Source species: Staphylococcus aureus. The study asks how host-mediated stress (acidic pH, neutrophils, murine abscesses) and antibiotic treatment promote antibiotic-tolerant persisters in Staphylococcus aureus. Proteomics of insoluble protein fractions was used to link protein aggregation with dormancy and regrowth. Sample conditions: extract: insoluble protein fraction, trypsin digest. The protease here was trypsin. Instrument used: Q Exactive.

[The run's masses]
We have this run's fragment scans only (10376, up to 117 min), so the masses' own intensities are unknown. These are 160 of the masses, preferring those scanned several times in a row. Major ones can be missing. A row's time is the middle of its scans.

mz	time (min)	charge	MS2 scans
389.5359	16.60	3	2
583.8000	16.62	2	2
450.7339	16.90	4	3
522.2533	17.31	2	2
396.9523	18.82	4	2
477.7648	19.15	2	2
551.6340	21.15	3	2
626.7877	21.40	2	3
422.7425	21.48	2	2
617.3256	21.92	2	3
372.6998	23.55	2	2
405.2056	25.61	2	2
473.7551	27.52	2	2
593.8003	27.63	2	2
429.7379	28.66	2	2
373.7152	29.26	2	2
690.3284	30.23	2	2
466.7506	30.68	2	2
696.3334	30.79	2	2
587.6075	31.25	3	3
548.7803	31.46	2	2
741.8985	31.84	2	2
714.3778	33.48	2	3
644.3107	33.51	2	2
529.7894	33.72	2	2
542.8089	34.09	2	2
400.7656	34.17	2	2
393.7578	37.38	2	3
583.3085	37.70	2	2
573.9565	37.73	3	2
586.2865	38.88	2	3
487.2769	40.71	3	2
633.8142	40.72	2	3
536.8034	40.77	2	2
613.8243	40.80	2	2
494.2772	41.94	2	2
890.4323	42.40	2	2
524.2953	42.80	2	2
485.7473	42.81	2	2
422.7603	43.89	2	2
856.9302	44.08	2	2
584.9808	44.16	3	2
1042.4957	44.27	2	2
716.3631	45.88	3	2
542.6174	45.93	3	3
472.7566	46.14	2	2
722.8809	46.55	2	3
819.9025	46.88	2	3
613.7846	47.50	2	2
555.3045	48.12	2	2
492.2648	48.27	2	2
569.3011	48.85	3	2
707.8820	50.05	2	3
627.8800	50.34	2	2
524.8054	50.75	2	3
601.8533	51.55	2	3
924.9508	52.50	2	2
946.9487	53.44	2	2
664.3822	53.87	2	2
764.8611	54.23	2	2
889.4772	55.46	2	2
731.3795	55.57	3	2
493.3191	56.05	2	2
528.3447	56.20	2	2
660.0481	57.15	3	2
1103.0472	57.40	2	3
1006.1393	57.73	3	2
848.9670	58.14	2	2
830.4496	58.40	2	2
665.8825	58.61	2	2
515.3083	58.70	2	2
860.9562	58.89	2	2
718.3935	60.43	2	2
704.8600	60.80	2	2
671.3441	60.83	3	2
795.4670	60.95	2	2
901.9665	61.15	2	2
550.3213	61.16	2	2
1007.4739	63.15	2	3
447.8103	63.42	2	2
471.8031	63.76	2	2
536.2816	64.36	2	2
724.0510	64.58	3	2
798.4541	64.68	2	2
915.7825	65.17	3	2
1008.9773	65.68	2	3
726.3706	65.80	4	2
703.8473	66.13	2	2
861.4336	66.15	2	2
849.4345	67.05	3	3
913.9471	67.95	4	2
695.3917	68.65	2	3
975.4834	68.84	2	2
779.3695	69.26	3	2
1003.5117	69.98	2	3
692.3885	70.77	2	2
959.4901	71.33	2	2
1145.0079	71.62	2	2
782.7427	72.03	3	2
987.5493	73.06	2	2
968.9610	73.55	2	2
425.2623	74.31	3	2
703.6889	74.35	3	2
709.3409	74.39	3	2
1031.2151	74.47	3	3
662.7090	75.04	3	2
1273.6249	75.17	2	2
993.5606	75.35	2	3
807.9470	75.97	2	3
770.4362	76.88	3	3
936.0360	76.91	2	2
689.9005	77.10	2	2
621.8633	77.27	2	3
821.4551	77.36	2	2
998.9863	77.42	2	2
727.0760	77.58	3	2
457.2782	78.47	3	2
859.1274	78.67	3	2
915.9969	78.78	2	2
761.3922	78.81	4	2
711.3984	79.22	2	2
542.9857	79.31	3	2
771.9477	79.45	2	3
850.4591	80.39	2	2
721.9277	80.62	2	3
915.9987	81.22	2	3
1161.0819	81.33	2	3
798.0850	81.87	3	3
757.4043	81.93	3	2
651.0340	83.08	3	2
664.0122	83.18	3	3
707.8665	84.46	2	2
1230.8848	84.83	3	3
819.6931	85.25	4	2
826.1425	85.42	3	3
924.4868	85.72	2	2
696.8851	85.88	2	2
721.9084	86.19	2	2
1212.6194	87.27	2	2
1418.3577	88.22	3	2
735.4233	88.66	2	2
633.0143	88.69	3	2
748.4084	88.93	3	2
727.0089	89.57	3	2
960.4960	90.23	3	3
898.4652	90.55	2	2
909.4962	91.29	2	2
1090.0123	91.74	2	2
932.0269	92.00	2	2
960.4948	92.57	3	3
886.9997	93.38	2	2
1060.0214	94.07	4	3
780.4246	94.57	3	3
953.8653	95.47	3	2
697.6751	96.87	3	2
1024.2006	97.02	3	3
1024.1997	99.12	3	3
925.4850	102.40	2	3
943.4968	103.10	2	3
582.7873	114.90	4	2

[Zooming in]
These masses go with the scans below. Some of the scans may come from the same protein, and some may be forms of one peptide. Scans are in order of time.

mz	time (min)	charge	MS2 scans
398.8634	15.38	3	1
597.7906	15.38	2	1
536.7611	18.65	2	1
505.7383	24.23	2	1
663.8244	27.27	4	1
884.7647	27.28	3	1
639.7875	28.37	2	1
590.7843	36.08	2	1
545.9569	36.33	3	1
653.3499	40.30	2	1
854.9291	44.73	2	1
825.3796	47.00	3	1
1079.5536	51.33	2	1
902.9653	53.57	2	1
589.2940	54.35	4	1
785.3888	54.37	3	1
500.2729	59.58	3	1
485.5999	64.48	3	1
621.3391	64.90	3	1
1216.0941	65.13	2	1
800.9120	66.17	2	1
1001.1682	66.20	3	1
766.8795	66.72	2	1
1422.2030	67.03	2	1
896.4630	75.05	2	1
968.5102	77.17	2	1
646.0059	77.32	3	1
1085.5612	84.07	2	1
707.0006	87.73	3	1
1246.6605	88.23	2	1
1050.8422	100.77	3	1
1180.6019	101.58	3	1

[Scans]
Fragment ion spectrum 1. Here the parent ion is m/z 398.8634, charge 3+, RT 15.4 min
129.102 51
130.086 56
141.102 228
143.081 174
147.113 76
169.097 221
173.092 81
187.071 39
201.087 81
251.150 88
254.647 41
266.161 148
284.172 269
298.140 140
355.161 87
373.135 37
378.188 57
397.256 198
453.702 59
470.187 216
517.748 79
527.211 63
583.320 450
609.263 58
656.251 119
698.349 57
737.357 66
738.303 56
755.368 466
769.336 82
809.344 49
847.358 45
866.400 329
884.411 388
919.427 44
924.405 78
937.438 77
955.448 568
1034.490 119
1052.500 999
Best match: AAPAEGDGEIHK
Chance of being right: 99%
What each peak is:
129.10: y1-H2O+
130.09: y1-NH3+
141.10: internal AP-CO
143.08: b2+
147.11: y1+
169.10: internal AP
173.09: internal AE-CO
187.07: internal EG
201.09: internal AE
251.15: internal IH
254.65: y4-H2O++
266.16: y2-H2O+
284.17: y2+
298.14: internal PAE
355.16: internal PAEG
373.14: internal AEGD
378.19: y7++
397.26: y3+
470.19: internal PAEGD
517.75: y10-H2O++
527.21: internal PAEGDG
583.32: y5+
698.35: y6+
737.36: y7-H2O+
755.37: y7+
866.40: y8-H2O+
884.41: y8+
937.44: y9-H2O+
955.45: y9+
1034.49: y10-H2O+
1052.50: y10+

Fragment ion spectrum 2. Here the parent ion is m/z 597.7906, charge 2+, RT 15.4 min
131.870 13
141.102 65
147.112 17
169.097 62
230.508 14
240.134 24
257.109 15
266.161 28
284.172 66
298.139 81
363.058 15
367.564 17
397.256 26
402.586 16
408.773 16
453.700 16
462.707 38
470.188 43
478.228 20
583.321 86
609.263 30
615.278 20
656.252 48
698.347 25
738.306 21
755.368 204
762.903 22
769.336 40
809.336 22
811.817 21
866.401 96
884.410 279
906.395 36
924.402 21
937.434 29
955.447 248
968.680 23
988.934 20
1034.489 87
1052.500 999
Same neutral mass as scan 1, at another charge and at about the same time. The peaks in common include scan 1's y2+, y3+, y5+, y6+, y7+, y8+, y9+ and y10+.
Best match: AAPAEGDGEIHK
Chance of being right: 99%
What each peak is:
141.10: internal AP-CO
147.11: y1+
169.10: internal AP
240.13: b3+
266.16: y2-H2O+
284.17: y2+
298.14: internal PAE
397.26: y3+
470.19: internal PAEGD
478.23: y9++
583.32: y5+
698.35: y6+
755.37: y7+
866.40: y8-H2O+
884.41: y8+
937.43: y9-H2O+
955.45: y9+
1034.49: y10-H2O+
1052.50: y10+

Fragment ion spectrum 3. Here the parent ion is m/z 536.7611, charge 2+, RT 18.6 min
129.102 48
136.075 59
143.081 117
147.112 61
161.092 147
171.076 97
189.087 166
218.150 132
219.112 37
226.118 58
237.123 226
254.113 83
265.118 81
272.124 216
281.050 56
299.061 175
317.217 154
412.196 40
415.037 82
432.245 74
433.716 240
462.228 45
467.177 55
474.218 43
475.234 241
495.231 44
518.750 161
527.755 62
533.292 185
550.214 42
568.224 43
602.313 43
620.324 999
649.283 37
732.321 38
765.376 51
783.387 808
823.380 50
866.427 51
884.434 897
Best match: STTYSTDVAK
Chance of being right: 99%
What each peak is:
129.10: y1-H2O+
136.08: imm Y
147.11: y1+
161.09: a2+
171.08: b2-H2O+
189.09: b2+
218.15: y2+
237.12: internal TY-CO
265.12: internal TY
272.12: b3-H2O+
317.22: y3+
432.25: y4+
433.72: y8-H2O++
467.18: internal YSTD
527.76: p-H2O++
533.29: y5+
602.31: y6-H2O+
620.32: y6+
765.38: y7-H2O+
783.39: y7+
866.43: y8-H2O+
884.43: y8+

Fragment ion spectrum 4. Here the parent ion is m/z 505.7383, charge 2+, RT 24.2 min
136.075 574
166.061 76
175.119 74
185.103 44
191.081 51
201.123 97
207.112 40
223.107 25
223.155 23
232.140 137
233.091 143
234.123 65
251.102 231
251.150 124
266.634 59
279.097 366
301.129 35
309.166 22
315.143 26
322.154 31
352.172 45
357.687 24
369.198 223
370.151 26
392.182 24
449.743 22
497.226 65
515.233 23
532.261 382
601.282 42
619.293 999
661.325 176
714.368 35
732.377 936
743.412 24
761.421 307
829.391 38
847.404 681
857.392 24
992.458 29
Best match: YDLSYHGR
Chance of being right: 99%
What each peak is:
136.08: imm Y
175.12: y1+
201.12: internal LS
232.14: y2+
251.10: a2+
266.63: y4++
279.10: b2+
301.13: internal YH
352.17: y3-NH3+
357.69: y6-H2O++
369.20: y3+
392.18: b3+
497.23: p-NH3++
515.23: y4-NH3+
532.26: y4+
601.28: y5-H2O+
619.29: y5+
714.37: y6-H2O+
732.38: y6+
829.39: y7-H2O+
847.40: y7+

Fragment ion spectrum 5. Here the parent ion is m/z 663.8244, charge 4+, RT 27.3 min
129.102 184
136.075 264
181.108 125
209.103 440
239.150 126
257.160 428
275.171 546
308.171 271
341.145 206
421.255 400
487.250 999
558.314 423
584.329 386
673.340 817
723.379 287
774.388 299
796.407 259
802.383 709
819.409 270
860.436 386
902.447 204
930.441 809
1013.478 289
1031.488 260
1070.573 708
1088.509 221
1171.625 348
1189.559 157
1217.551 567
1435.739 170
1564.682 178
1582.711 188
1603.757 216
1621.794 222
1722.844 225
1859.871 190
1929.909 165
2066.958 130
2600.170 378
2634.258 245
Best match: HAVLHDEQTGETYTPLHHVPDQK
Chance of being right: 99%
What each peak is:
129.10: y1-H2O+
136.08: imm Y
181.11: a2+
209.10: b2+
257.16: y2-H2O+
275.17: y2+
308.17: b3+
341.15: internal PDQ
421.26: b4+
487.25: y4+
558.31: b5+
584.33: internal PLHHV
673.34: b6+
723.38: y6+
774.39: a7+
802.38: b7+
860.44: y7+
902.45: a8+
930.44: b8+
1013.48: b9-H2O+
1031.49: b9+
1070.57: y9+
1088.51: b10+
1171.63: y10+
1189.56: b21++
1217.55: b11+
1435.74: y12+
1582.71: b14+
1621.79: y14+
1722.84: y15+
1929.91: b17+
2066.96: b18+

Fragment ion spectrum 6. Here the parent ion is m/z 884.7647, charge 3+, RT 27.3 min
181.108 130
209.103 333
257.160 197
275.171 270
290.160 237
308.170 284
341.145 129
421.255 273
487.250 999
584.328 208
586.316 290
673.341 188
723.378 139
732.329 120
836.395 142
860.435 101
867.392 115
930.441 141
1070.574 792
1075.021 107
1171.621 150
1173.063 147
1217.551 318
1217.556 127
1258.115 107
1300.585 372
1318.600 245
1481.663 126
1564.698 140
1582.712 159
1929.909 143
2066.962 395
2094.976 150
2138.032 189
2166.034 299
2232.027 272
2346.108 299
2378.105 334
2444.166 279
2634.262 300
Same neutral mass as scan 5, in a different charge state and at about the same time. Shared peaks include scan 5's b17+, b18+, y2+, y4+, y6+, y7+, y9+ and y10+.
Best match: HAVLHDEQTGETYTPLHHVPDQK
Chance of being right: 99%
What each peak is:
181.11: a2+
209.10: b2+
257.16: y2-H2O+
275.17: y2+
290.16: b3-H2O+
308.17: b3+
341.15: internal PDQ
421.26: b4+
487.25: y4+
584.33: internal PLHHV
586.32: y5+
673.34: b6+
723.38: y6+
732.33: b13-H2O++
860.44: y7+
930.44: b8+
1070.57: y9+
1171.62: y10+
1173.06: y20++
1217.56: b11+
1258.12: y22++
1300.59: b12-H2O+
1318.60: b12+
1481.66: b13+
1564.70: b14-H2O+
1582.71: b14+
1929.91: b17+
2066.96: b18+
2094.98: y18+
2138.03: a19+
2166.03: b19+
2232.03: y19+
2378.11: b21+
2444.17: y21+

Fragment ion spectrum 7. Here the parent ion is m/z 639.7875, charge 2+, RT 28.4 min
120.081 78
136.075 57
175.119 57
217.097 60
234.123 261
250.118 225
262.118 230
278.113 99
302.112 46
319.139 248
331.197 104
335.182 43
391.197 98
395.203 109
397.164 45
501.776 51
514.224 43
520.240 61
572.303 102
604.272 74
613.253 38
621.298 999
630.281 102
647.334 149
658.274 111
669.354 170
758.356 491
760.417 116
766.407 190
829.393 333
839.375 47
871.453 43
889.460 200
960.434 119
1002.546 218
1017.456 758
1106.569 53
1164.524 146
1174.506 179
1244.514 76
Best match: NFGMAHPEGYR
Chance of being right: 99%
What each peak is:
120.08: imm F
136.08: imm Y
175.12: y1+
234.12: a2+
262.12: b2+
302.11: b3-NH3+
319.14: b3+
395.20: y3+
397.16: internal GMAH
604.27: y5-NH3+
621.30: y5+
630.28: a6+
658.27: b6+
758.36: y6+
829.39: y7+
960.43: y8+
1017.46: y9+
1164.52: y10+
Likely interfering peptide: NYIEIGKEEGK/2 at m/z 640.33, with b2+ 278.11, b3+ 391.20, b4+ 520.24, y6+ 647.33, y7+ 760.42, y8+ 889.46, y9+ 1002.55

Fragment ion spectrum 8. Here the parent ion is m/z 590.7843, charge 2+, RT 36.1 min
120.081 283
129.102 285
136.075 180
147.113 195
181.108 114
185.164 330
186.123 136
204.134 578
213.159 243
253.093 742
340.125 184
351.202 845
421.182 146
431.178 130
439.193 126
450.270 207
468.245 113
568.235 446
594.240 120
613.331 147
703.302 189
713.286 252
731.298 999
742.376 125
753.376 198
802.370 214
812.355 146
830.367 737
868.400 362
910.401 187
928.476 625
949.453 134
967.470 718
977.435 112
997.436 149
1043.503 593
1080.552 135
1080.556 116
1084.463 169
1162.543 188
Best match: HDSVEYVFGK
Chance of being right: 99%
What each peak is:
120.08: imm F
129.10: y1-H2O+
136.08: imm Y
147.11: y1+
186.12: y2-H2O+
204.13: y2+
253.09: b2+
340.13: b3+
351.20: y3+
421.18: b4-H2O+
431.18: internal DSVE
439.19: b4+
450.27: y4+
568.24: b5+
613.33: y5+
703.30: a6+
713.29: b6-H2O+
731.30: b6+
742.38: y6+
802.37: a7+
812.36: b7-H2O+
830.37: b7+
928.48: y8+
977.44: b8+
1043.50: y9+

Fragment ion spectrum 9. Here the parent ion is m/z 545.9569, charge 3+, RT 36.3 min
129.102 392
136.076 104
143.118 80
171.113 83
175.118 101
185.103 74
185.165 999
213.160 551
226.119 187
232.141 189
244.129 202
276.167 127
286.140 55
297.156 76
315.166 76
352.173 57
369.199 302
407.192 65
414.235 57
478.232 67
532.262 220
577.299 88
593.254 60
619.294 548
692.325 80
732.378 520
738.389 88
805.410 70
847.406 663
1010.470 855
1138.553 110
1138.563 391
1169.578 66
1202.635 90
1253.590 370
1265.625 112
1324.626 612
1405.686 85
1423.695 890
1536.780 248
Compared with scan 4, the neutral mass is about 625.39 Da heavier. Recurring here: that scan's y1+, y2+, y3+, y4+, y5+, y6+ and y7+.
Best match: VLVADKYDLSYHGR
Chance of being right: 99%
What each peak is:
136.08: imm Y
143.12: internal VA-CO
171.11: internal VA
175.12: y1+
185.10: y3++
185.17: a2+
213.16: b2+
232.14: y2+
244.13: internal DK
286.14: internal VAD
315.17: internal ADK
352.17: y3-NH3+
369.20: y3+
407.19: internal DKY
414.24: internal VADK
478.23: internal ADKY
532.26: y4+
619.29: y5+
732.38: y6+
847.41: y7+
1010.47: y8+
1138.56: y9+
1253.59: y10+
1324.63: y11+
1405.69: y12-H2O+
1423.70: y12+
1536.78: y13+

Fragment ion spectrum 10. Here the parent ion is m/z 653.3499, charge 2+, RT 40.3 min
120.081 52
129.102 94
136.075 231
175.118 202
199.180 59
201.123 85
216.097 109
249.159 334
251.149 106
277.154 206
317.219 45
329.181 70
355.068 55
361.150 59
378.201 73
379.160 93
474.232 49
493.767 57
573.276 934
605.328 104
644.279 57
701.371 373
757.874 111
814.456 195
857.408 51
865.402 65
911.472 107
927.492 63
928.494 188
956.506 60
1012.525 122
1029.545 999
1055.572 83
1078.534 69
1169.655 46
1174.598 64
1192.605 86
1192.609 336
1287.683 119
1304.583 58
Best match: IYTNLKPWDR
Chance of being right: 99%
What each peak is:
136.08: imm Y
175.12: y1+
216.10: internal TN
249.16: a2+
277.15: b2+
329.18: internal TNL
361.15: internal YTN-H2O
378.20: b3+
379.16: internal YTN
474.23: b4-H2O+
573.28: y4+
605.33: b5+
701.37: y5+
814.46: y6+
911.47: y7-NH3+
928.49: y7+
1012.53: y8-NH3+
1029.55: y8+
1174.60: y9-H2O+
1192.61: y9+

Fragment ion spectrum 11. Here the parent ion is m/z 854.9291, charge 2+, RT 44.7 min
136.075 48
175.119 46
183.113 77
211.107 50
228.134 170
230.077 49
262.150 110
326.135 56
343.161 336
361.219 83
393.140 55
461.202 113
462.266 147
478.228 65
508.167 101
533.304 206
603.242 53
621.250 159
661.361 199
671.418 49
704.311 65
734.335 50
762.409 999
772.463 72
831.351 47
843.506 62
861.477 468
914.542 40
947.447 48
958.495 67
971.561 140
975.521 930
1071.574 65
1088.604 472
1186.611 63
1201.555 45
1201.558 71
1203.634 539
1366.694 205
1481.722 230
Best match: LNDYDLNVTQATVSR
Chance of being right: 99%
What each peak is:
136.08: imm Y
175.12: y1+
211.11: b2-NH3+
228.13: b2+
230.08: internal ND
262.15: y2+
326.14: b3-NH3+
343.16: b3+
361.22: y3+
393.14: internal NDY
462.27: y4+
508.17: internal NDYD
533.30: y5+
603.24: b5-H2O+
621.25: b5+
661.36: y6+
734.34: b6+
762.41: y7+
831.35: b7-NH3+
861.48: y8+
947.45: b8+
958.50: y9-NH3+
975.52: y9+
1071.57: y10-NH3+
1088.60: y10+
1186.61: y11-NH3+
1203.63: y11+
1366.69: y12+
1481.72: y13+
Likely interfering peptide: VESHNHPSAIEPYQGAATGVGGIIR/3 at m/z 854.10, with y7+ 671.42, b6+ 704.31, y8+ 772.46, y9+ 843.51, y10+ 914.54, y11+ 971.56, b11+ 1201.56

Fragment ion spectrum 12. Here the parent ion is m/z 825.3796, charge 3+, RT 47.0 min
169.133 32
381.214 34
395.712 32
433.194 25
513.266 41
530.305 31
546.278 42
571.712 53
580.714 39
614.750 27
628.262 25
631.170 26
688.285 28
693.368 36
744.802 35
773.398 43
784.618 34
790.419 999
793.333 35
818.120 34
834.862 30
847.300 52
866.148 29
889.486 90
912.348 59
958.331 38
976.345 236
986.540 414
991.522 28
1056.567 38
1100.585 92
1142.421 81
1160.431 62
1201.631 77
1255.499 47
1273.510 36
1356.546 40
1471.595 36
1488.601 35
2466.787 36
Best match: FGHNEM[Oxidation]DEPSITNPVPYQNIR
Chance of being right: 90%
What each peak is:
395.71: y6++
513.27: internal PSITN
530.31: y4+
571.71: b10-H2O++
580.71: b10++
628.26: b11-H2O++
693.37: y5+
744.80: b13++
773.40: y6-NH3+
790.42: y6+
793.33: b14++
847.30: b7+
889.49: y7+
912.35: b8-CH4SO+
958.33: b8-H2O+
976.35: b8+
986.54: y8+
1100.59: y9+
1142.42: b10-H2O+
1160.43: b10+
1201.63: y10+
1255.50: b11-H2O+
1273.51: b11+
1356.55: b12-H2O+
1471.60: b13-NH3+
1488.60: b13+

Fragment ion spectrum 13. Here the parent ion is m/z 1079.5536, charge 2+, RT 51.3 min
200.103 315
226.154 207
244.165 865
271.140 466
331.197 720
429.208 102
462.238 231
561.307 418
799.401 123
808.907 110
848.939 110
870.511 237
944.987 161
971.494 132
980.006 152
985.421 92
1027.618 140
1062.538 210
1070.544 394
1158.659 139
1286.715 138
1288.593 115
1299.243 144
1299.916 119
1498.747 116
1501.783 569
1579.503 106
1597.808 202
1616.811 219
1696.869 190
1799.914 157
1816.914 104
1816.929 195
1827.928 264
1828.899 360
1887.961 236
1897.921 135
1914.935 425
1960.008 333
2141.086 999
Best match: AQAASLDSEQMRPLVVMSPK
Chance of being right: 99%
What each peak is:
200.10: b2+
226.15: y2-H2O+
244.17: y2+
271.14: b3+
331.20: y3+
429.21: b5+
462.24: y4+
561.31: y5+
799.40: b15++
808.91: y14++
848.94: b16++
870.51: y8+
971.49: y18-NH3++
980.01: y18++
1070.54: p-H2O++
1288.59: b12+
1501.78: y13+
1597.81: b15+
1616.81: y14+
1696.87: b16+
1799.91: y16-NH3+
1816.93: y16+
1887.96: y17+
1897.92: b18-NH3+
1914.94: b18+

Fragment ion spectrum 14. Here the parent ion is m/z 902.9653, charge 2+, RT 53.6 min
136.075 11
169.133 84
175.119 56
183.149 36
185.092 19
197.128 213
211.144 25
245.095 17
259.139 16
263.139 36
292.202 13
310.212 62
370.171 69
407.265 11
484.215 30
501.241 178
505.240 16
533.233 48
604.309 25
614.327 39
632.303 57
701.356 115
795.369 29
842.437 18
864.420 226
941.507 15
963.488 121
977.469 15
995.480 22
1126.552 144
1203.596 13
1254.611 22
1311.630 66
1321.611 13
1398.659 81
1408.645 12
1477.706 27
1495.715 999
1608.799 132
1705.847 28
Best match: VPIPSGQYVYSLPNDR
Chance of being right: 99%
What each peak is:
136.08: imm Y
169.13: a2+
175.12: y1+
183.15: internal PI-CO
185.09: internal PS
197.13: b2+
211.14: internal PI
263.14: internal YV
292.20: b3-H2O+
310.21: b3+
370.17: internal PSGQ
407.27: b4+
484.22: y4-NH3+
501.24: y4+
533.23: internal PSGQY
614.33: y5+
632.30: internal PSGQYV
701.36: y6+
842.44: b8+
864.42: y7+
941.51: b9+
963.49: y8+
1126.55: y9+
1254.61: y10+
1311.63: y11+
1398.66: y12+
1477.71: y13-H2O+
1495.72: y13+
1608.80: y14+
1705.85: y15+

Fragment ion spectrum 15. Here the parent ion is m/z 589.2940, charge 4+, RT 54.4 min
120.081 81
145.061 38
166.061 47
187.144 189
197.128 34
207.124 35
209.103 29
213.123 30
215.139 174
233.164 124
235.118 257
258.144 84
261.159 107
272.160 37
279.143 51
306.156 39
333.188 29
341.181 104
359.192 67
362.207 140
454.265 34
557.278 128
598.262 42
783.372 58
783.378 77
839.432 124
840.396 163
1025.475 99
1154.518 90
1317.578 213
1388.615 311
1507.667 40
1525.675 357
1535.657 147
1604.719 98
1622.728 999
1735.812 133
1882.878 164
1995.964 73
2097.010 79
Best match: SGLTLFLPHAYEGQGPEHSSAR
Chance of being right: 99%
What each peak is:
120.08: imm F
145.06: b2+
187.14: internal LT-CO
197.13: internal LT-H2O
207.12: internal PH-CO
209.10: internal HA
215.14: internal LT
233.16: internal LF-CO
235.12: internal PH
258.14: b3+
261.16: internal LF
272.16: internal GLT
279.14: y5++
306.16: internal PHA
333.19: y3+
341.18: b4-H2O+
359.19: b4+
362.21: internal TLF
454.27: b5-H2O+
557.28: y5+
598.26: internal PHAYE
783.37: y7+
840.40: y8+
1025.48: y10+
1154.52: y11+
1317.58: y12+
1388.62: y13+
1507.67: y14-H2O+
1525.68: y14+
1604.72: y15-H2O+
1622.73: y15+
1735.81: y16+
1882.88: y17+
1995.96: y18+
2097.01: y19+

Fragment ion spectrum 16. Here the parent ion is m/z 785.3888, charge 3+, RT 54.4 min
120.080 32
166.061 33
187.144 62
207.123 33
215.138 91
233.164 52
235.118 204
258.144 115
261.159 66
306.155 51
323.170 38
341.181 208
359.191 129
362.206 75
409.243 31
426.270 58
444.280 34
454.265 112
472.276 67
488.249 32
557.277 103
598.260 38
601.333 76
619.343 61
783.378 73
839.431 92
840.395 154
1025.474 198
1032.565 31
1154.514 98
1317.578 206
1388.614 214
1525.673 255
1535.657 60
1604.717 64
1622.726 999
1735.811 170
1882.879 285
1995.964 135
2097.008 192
The same neutral mass as scan 15, in a different charge state and at about the same time. Recurring here: that scan's y12+, y13+, y14+, y15+, y16+, y17+, y18+ and y19+.
Best match: SGLTLFLPHAYEGQGPEHSSAR
Chance of being right: 99%
What each peak is:
120.08: imm F
187.14: internal LT-CO
207.12: internal PH-CO
215.14: internal LT
233.16: internal LF-CO
235.12: internal PH
258.14: b3+
261.16: internal LF
306.16: internal PHA
341.18: b4-H2O+
359.19: b4+
362.21: internal TLF
444.28: a5+
454.27: b5-H2O+
472.28: b5+
557.28: y5+
598.26: internal PHAYE
601.33: b6-H2O+
619.34: b6+
783.38: y7+
840.40: y8+
1025.47: y10+
1154.51: y11+
1317.58: y12+
1388.61: y13+
1525.67: y14+
1604.72: y15-H2O+
1622.73: y15+
1735.81: y16+
1882.88: y17+
1995.96: y18+
2097.01: y19+

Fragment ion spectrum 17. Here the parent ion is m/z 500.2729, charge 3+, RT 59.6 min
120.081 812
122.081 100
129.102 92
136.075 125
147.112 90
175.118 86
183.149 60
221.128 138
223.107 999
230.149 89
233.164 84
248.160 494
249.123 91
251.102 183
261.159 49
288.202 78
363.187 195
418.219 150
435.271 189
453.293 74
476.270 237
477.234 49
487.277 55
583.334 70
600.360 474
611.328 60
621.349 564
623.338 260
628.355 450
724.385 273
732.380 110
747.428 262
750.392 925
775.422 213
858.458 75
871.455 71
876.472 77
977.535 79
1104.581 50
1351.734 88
Best match: FNRPIFTFIDTK
Chance of being right: 99%
What each peak is:
120.08: imm F
129.10: y1-H2O+
147.11: y1+
221.13: internal FT-CO
230.15: y2-H2O+
233.16: internal IF-CO
248.16: y2+
249.12: internal FT
261.16: internal IF
363.19: y3+
418.22: b3+
476.27: y4+
477.23: internal TFID
600.36: a5+
611.33: b5-NH3+
623.34: y5+
628.36: b5+
724.39: y6+
747.43: a6+
775.42: b6+
858.46: b7-H2O+
871.46: y7+
876.47: b7+
1351.73: y11+

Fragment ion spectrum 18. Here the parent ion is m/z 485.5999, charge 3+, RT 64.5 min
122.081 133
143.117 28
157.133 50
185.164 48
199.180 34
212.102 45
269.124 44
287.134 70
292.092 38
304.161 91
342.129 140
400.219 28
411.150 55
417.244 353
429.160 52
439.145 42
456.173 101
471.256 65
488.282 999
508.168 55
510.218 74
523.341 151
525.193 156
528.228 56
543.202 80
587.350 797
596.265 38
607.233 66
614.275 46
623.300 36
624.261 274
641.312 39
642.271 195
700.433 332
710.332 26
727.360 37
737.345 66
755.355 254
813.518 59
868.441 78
Best match: NPDESVLLVAIER
Chance of being right: 99%
What each peak is:
212.10: b2+
287.13: y2-NH3+
304.16: y2+
342.13: internal PDE
400.22: y3-NH3+
417.24: y3+
429.16: internal PDES
439.15: b4-NH3+
456.17: b4+
471.26: y4-NH3+
488.28: y4+
525.19: b5-H2O+
528.23: internal PDESV
543.20: b5+
587.35: y5+
614.28: a6+
624.26: b6-H2O+
641.31: internal PDESVL
642.27: b6+
700.43: y6+
727.36: a7+
737.35: b7-H2O+
755.36: b7+
813.52: y7+
868.44: b8+

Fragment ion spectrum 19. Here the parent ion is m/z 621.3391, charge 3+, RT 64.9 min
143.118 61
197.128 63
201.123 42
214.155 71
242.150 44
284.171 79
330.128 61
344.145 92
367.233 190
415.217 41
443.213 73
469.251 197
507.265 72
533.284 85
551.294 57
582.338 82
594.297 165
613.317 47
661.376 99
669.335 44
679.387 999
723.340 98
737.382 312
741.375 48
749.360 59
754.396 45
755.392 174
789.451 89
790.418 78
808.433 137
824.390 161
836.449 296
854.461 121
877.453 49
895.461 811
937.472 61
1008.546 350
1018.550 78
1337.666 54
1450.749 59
Best match: QLGIIDDVISEPLGGAHK
Chance of being right: 99%
What each peak is:
201.12: internal IS
214.16: a2+
242.15: b2+
284.17: y2+
330.13: internal DDV
344.15: internal IDD
415.22: internal DVIS
443.21: internal IDDV
469.25: y5+
533.28: internal PLGGAH
582.34: y6+
669.34: y13++
679.39: y7+
737.38: b7-H2O+
755.39: b7+
790.42: y8-H2O+
808.43: y8+
836.45: b8-H2O+
854.46: b8+
877.45: y9-H2O+
895.46: y9+
1008.55: y10+
1337.67: y13+
1450.75: y14+

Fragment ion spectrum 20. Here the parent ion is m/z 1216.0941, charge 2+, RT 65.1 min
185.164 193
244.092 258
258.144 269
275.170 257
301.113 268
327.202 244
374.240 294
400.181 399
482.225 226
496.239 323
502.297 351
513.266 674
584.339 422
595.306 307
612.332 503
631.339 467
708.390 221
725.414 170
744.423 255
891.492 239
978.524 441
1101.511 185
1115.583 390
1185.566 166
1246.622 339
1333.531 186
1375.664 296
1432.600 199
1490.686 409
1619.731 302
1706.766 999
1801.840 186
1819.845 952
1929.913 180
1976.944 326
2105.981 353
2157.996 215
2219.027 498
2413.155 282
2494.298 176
Best match: LVNEGVISEDEMHSFIEQVQK
Chance of being right: 99%
What each peak is:
185.16: a2+
244.09: internal NE
258.14: y2-NH3+
275.17: y2+
301.11: internal NEG
327.20: b3+
374.24: y3+
400.18: internal VNEG
496.24: b5-NH3+
502.30: y4+
513.27: b5+
584.34: a6+
595.31: b6-NH3+
612.33: b6+
631.34: y5+
708.39: b7-NH3+
725.41: b7+
744.42: y6+
891.49: y7+
978.52: y8+
1101.51: y19-NH3++
1115.58: y9+
1185.57: b11+
1246.62: y10+
1375.66: y11+
1490.69: y12+
1619.73: y13+
1706.77: y14+
1801.84: y15-H2O+
1819.85: y15+
2219.03: y19+

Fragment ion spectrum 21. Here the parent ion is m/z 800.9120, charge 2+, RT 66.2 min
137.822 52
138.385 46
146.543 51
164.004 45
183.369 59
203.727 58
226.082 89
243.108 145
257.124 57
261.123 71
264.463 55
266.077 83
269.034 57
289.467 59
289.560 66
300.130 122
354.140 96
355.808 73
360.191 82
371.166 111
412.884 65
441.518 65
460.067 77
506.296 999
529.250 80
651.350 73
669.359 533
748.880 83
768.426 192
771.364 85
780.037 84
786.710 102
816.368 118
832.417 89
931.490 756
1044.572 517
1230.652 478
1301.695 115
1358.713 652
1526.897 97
Best match: NQGAWLYVYPYVK
Chance of being right: 99%
What each peak is:
226.08: b2-NH3+
243.11: b2+
257.12: internal QGA
261.12: internal YP
300.13: b3+
354.14: b4-NH3+
360.19: internal VYP
371.17: b4+
506.30: y4+
651.35: y10++
669.36: y5+
768.43: y6+
816.37: b7-NH3+
931.49: y7+
1044.57: y8+
1230.65: y9+
1301.70: y10+
1358.71: y11+

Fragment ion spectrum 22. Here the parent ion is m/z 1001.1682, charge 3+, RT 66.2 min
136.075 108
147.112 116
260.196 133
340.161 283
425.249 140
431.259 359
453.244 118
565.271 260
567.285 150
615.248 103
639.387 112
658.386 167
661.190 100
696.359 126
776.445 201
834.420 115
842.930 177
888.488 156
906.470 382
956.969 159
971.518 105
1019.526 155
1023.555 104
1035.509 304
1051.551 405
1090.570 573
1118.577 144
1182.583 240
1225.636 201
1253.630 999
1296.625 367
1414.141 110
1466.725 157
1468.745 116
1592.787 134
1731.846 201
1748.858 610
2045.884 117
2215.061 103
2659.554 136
Best match: AMPIIIHGDAAYPGQGINFETM[Oxidation]NLGNLK
Chance of being right: 99%
What each peak is:
136.08: imm Y
147.11: y1+
260.20: y2+
340.16: internal PGQG
431.26: y4+
453.24: internal PGQGI
567.29: internal PGQGIN
639.39: b6+
658.39: y6+
776.45: b7+
906.47: y8+
971.52: y9-CH4SO+
1019.53: b10+
1035.51: y9+
1090.57: b11+
1118.58: y10-CH4SO+
1182.58: y10+
1225.64: a12+
1253.63: b12+
1296.63: y11+
1466.73: y13+
1592.79: b16+
1731.85: y16-NH3+
1748.86: y16+

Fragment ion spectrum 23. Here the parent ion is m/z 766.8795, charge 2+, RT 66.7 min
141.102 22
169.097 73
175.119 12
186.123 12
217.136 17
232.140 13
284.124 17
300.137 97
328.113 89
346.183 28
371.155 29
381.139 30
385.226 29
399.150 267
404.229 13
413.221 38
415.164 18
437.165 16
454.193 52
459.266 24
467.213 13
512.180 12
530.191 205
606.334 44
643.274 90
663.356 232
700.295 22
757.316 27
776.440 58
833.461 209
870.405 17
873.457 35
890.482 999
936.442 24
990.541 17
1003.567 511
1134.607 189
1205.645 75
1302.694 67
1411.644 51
Best match: DDPAMIGGIGFLNGR
Chance of being right: 99%
What each peak is:
141.10: internal PA-CO
169.10: internal PA
175.12: y1+
232.14: y2+
284.12: internal DPA
300.14: internal PAM
328.11: b3+
346.18: y3+
371.16: a4+
381.14: b4-H2O+
399.15: b4+
413.22: internal PAMI
415.16: internal DPAM
459.27: y4+
512.18: b5-H2O+
530.19: b5+
606.33: y5+
643.27: b6+
663.36: y6+
700.30: b7+
757.32: b8+
776.44: y7+
833.46: y8+
870.41: b9+
873.46: y9-NH3+
890.48: y9+
1003.57: y10+
1134.61: y11+
1205.65: y12+
1302.69: y13+

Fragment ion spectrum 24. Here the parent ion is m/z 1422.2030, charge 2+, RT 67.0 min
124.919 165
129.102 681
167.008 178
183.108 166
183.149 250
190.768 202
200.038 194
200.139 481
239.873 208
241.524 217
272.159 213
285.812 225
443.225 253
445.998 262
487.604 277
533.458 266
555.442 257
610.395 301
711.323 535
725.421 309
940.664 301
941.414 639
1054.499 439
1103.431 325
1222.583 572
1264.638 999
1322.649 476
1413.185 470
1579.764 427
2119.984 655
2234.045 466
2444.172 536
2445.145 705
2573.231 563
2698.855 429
Best match: TVAKPIDEFTSGGFEPILTESYQADK
Chance of being right: 90%
What each peak is:
129.10: y1-H2O+
200.14: internal AK
272.16: b3+
443.23: y4-H2O+
610.40: b6+
711.32: y6+
725.42: b7+
941.41: y8+
1054.50: y9+
1222.58: y22++
1264.64: y11+
1413.19: p-H2O++
1579.76: b15+
2234.05: y20+
2444.17: y22+

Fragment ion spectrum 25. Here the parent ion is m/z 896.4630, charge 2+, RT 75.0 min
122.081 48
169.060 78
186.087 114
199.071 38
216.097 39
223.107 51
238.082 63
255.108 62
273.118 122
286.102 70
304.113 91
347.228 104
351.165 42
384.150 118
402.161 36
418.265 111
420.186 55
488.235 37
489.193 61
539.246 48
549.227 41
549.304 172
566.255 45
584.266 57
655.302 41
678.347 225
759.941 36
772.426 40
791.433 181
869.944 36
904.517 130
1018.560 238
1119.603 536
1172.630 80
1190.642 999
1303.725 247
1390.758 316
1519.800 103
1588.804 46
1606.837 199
Best match: GQSESIATNLIEMASLK
Chance of being right: 99%
What each peak is:
169.06: b2-NH3+
186.09: b2+
216.10: internal QS
255.11: b3-H2O+
273.12: b3+
286.10: internal SES-H2O
304.11: internal SES
347.23: y3+
384.15: b4-H2O+
402.16: b4+
418.27: y4+
489.19: b5+
549.30: y5+
584.27: b6-H2O+
655.30: b7-H2O+
678.35: y6+
791.43: y7+
904.52: y8+
1018.56: y9+
1119.60: y10+
1172.63: y11-H2O+
1190.64: y11+
1303.73: y12+
1390.76: y13+
1519.80: y14+
1606.84: y15+

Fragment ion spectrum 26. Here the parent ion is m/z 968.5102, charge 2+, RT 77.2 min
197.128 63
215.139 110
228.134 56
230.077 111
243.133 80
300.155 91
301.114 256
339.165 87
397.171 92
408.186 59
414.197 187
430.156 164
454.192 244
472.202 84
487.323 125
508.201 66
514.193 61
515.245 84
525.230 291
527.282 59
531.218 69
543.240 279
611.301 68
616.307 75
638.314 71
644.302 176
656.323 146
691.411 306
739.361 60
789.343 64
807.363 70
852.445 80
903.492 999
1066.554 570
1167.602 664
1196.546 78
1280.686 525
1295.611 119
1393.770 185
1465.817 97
Best match: EINDALLTYPDGFNILK
Chance of being right: 99%
What each peak is:
215.14: a2+
228.13: internal IN
230.08: internal ND
243.13: b2+
300.16: internal DAL
301.11: internal NDA
339.17: b3-H2O+
414.20: internal INDA
454.19: b4-H2O+
472.20: b4+
487.32: y4+
515.25: a5+
525.23: b5-H2O+
531.22: internal PDGFN
543.24: b5+
638.31: b6-H2O+
644.30: internal PDGFNI
656.32: b6+
691.41: y6+
852.45: b8-H2O+
903.49: y8+
1066.55: y9+
1167.60: y10+
1280.69: y11+
1393.77: y12+

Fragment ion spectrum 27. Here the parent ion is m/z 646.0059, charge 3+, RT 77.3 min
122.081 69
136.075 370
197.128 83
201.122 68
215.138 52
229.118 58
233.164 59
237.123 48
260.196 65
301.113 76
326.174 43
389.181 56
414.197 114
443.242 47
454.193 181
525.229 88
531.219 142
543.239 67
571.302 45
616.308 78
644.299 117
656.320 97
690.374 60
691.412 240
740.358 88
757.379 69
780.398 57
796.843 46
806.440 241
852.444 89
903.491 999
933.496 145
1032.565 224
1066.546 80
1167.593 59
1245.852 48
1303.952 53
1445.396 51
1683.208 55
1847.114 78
Same neutral mass as scan 26, at another charge and at about the same time. Recurring here: scan 26's b5+, b6+, y6+, y8+, y9+ and y10+.
Best match: EINDALLTYPDGFNILK
Chance of being right: 99%
What each peak is:
136.08: imm Y
215.14: a2+
260.20: y2+
301.11: internal NDA
414.20: internal INDA
443.24: y8-H2O++
454.19: b4-H2O+
525.23: b5-H2O+
531.22: internal PDGFN
543.24: b5+
644.30: internal PDGFNI
656.32: b6+
691.41: y6+
806.44: y7+
852.44: b8-H2O+
903.49: y8+
1066.55: y9+
1167.59: y10+

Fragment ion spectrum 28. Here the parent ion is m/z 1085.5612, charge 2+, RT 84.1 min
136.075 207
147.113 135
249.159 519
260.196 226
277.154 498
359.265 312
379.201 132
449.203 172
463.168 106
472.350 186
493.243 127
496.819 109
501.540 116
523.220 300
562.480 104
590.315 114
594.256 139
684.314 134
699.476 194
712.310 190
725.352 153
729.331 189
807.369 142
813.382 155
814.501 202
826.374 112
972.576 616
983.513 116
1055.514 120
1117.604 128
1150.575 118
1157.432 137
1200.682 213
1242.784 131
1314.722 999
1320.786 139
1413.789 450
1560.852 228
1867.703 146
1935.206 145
Best match: YLMDSFVNIDGTDNLLVLK
Chance of being right: 99%
What each peak is:
136.08: imm Y
147.11: y1+
249.16: a2+
260.20: y2+
277.15: b2+
359.27: y3+
449.20: internal DSFV
472.35: y4+
523.22: b4+
699.48: y6+
814.50: y7+
972.58: y9+
1200.68: y11+
1314.72: y12+
1413.79: y13+
1560.85: y14+

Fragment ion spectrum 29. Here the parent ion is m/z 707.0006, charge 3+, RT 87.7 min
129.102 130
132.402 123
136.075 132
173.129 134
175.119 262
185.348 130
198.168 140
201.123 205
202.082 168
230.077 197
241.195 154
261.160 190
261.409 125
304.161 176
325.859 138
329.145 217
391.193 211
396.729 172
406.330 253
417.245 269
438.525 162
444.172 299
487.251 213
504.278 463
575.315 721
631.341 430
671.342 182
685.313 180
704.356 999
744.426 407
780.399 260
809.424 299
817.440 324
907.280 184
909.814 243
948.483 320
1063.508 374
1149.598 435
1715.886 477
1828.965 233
Best match: NDVDLQEEIDMLEASLER
Chance of being right: 99%
What each peak is:
173.13: internal SL-CO
175.12: y1+
201.12: internal SL
202.08: a2+
230.08: b2+
304.16: y2+
329.15: b3+
417.25: y3+
444.17: b4+
487.25: y4-NH3+
504.28: y4+
575.32: y5+
685.31: b6+
704.36: y6+
817.44: y7+
948.48: y8+
1063.51: y9+

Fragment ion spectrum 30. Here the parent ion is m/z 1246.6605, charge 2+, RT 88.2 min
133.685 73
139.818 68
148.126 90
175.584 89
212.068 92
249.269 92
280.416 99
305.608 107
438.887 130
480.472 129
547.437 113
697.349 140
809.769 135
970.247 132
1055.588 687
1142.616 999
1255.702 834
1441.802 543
Best match: VLMLENSTYSVISPEGAAALLWK
Chance of being right: 60%
What each peak is:
1055.59: y10+
1142.62: y11+
1255.70: y12+
1441.80: y14+

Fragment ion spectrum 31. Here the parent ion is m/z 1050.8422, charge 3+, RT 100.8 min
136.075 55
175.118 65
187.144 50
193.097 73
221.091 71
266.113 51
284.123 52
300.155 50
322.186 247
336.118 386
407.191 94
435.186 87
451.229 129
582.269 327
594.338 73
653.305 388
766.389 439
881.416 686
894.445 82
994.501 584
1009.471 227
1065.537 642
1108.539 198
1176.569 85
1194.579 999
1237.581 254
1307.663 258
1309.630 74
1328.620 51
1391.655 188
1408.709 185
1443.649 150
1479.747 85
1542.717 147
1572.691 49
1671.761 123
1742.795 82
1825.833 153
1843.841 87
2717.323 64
Best match: GYDVPIFHVNADDVEATIEAIDIAMEFR
Chance of being right: 99%
What each peak is:
136.08: imm Y
175.12: y1+
193.10: a2+
221.09: b2+
300.16: internal VEA
322.19: y2+
336.12: b3+
407.19: a4+
435.19: b4+
451.23: y3+
582.27: y4+
594.34: internal PIFHV
653.31: y5+
766.39: y6+
881.42: y7+
994.50: y8+
1065.54: y9+
1176.57: y10-H2O+
1194.58: y10+
1307.66: y11+
1328.62: b12+
1408.71: y12+
1443.65: b13+
1479.75: y13+
1542.72: b14+
1671.76: b15+
1742.80: b16+
1825.83: b17-H2O+
1843.84: b17+

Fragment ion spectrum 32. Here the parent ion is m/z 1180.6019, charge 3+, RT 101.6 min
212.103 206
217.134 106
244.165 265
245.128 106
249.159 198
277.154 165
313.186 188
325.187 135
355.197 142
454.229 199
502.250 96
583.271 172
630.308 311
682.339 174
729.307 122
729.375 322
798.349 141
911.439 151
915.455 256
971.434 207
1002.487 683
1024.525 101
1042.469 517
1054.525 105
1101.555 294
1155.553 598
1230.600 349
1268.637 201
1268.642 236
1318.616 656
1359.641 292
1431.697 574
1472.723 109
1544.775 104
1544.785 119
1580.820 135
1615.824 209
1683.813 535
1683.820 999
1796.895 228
Best match: LYPFPEEEIEALLAQLPNLEEVSWVQEEPK
Chance of being right: 99%
What each peak is:
212.10: internal PN
217.13: internal PF-CO
244.17: y2+
245.13: internal PF
249.16: a2+
277.15: b2+
313.19: internal LAQ
325.19: internal LPN
355.20: y3-H2O+
454.23: internal PNLE
502.25: y4+
583.27: internal PNLEE
630.31: y5+
682.34: internal PNLEEV
729.31: internal PFPEEE
729.38: y6+
915.46: y7+
1002.49: y8+
1101.56: y9+
1230.60: y10+
1318.62: b11+
1359.64: y11+
1431.70: b12+
1472.72: y12+
1544.79: b13+
1615.82: b14+
1683.82: y14+
1796.90: y15+

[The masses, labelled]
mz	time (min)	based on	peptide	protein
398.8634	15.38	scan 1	AAPAEGDGEIHK	odhA
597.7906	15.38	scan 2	AAPAEGDGEIHK	odhA
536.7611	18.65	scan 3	STTYSTDVAK	odhA
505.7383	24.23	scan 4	YDLSYHGR	odhA
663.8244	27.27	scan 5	HAVLHDEQTGETYTPLHHVPDQK	odhA
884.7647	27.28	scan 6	HAVLHDEQTGETYTPLHHVPDQK	odhA
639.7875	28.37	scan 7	NFGMAHPEGYR	accA
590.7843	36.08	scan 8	HDSVEYVFGK	odhA
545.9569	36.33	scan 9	VLVADKYDLSYHGR	odhA
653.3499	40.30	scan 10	IYTNLKPWDR	accA
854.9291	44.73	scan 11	LNDYDLNVTQATVSR	argR
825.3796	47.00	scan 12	FGHNEM[Oxidation]DEPSITNPVPYQNIR	odhA
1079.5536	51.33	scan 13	AQAASLDSEQMRPLVVMSPK	odhA
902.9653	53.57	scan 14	VPIPSGQYVYSLPNDR	argR
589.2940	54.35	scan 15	SGLTLFLPHAYEGQGPEHSSAR	odhA
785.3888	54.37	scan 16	SGLTLFLPHAYEGQGPEHSSAR	odhA
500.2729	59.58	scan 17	FNRPIFTFIDTK	accA
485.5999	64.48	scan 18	NPDESVLLVAIER	odhA
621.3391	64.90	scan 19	QLGIIDDVISEPLGGAHK	accA
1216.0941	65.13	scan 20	LVNEGVISEDEMHSFIEQVQK	odhA
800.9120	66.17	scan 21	NQGAWLYVYPYVK	odhA
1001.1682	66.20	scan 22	AMPIIIHGDAAYPGQGINFETM[Oxidation]NLGNLK	odhA
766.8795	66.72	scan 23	DDPAMIGGIGFLNGR	accA
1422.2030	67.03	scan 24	TVAKPIDEFTSGGFEPILTESYQADK	odhA
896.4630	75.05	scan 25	GQSESIATNLIEMASLK	accA
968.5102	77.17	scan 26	EINDALLTYPDGFNILK	odhA
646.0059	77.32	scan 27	EINDALLTYPDGFNILK	odhA
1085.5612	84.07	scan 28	YLMDSFVNIDGTDNLLVLK	argR
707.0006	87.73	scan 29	NDVDLQEEIDMLEASLER	accA
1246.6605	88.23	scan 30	VLMLENSTYSVISPEGAAALLWK (uncertain)	accA, if the peptide is right
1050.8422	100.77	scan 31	GYDVPIFHVNADDVEATIEAIDIAMEFR	odhA
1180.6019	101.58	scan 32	LYPFPEEEIEALLAQLPNLEEVSWVQEEPK	odhA

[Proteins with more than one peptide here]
- Scans 1, 2, 3, 4, 5, 6, 8, 9, 12, 13, 15, 16, 18, 20, 21, 22, 24, 26, 27, 31 and 32: 17 peptides of 2-oxoglutarate dehydrogenase E1 component (odhA, Q931R8). These scans cover residues 348-375, 402-439, 456-476, 478-487, 489-509, 553-569, 625-647, 710-731, 761-780, 787-812, 834-903 and 907-918 of its 932 residues.
- Scans 7, 10, 17, 19, 23, 25 and 29: 7 peptides of Acetyl-coenzyme A carboxylase carboxyl transferase subunit alpha (accA, Q99TG3). These scans cover residues 25-42, 47-56, 90-104, 124-134, 146-157, 169-185 and 253-270 of its 314 residues. Scan 30 may belong here too.
- Scans 11, 14 and 28: 3 peptides of Arginine repressor (argR, P63579). These scans cover residues 30-44, 54-69 and 80-98 of its 150 residues.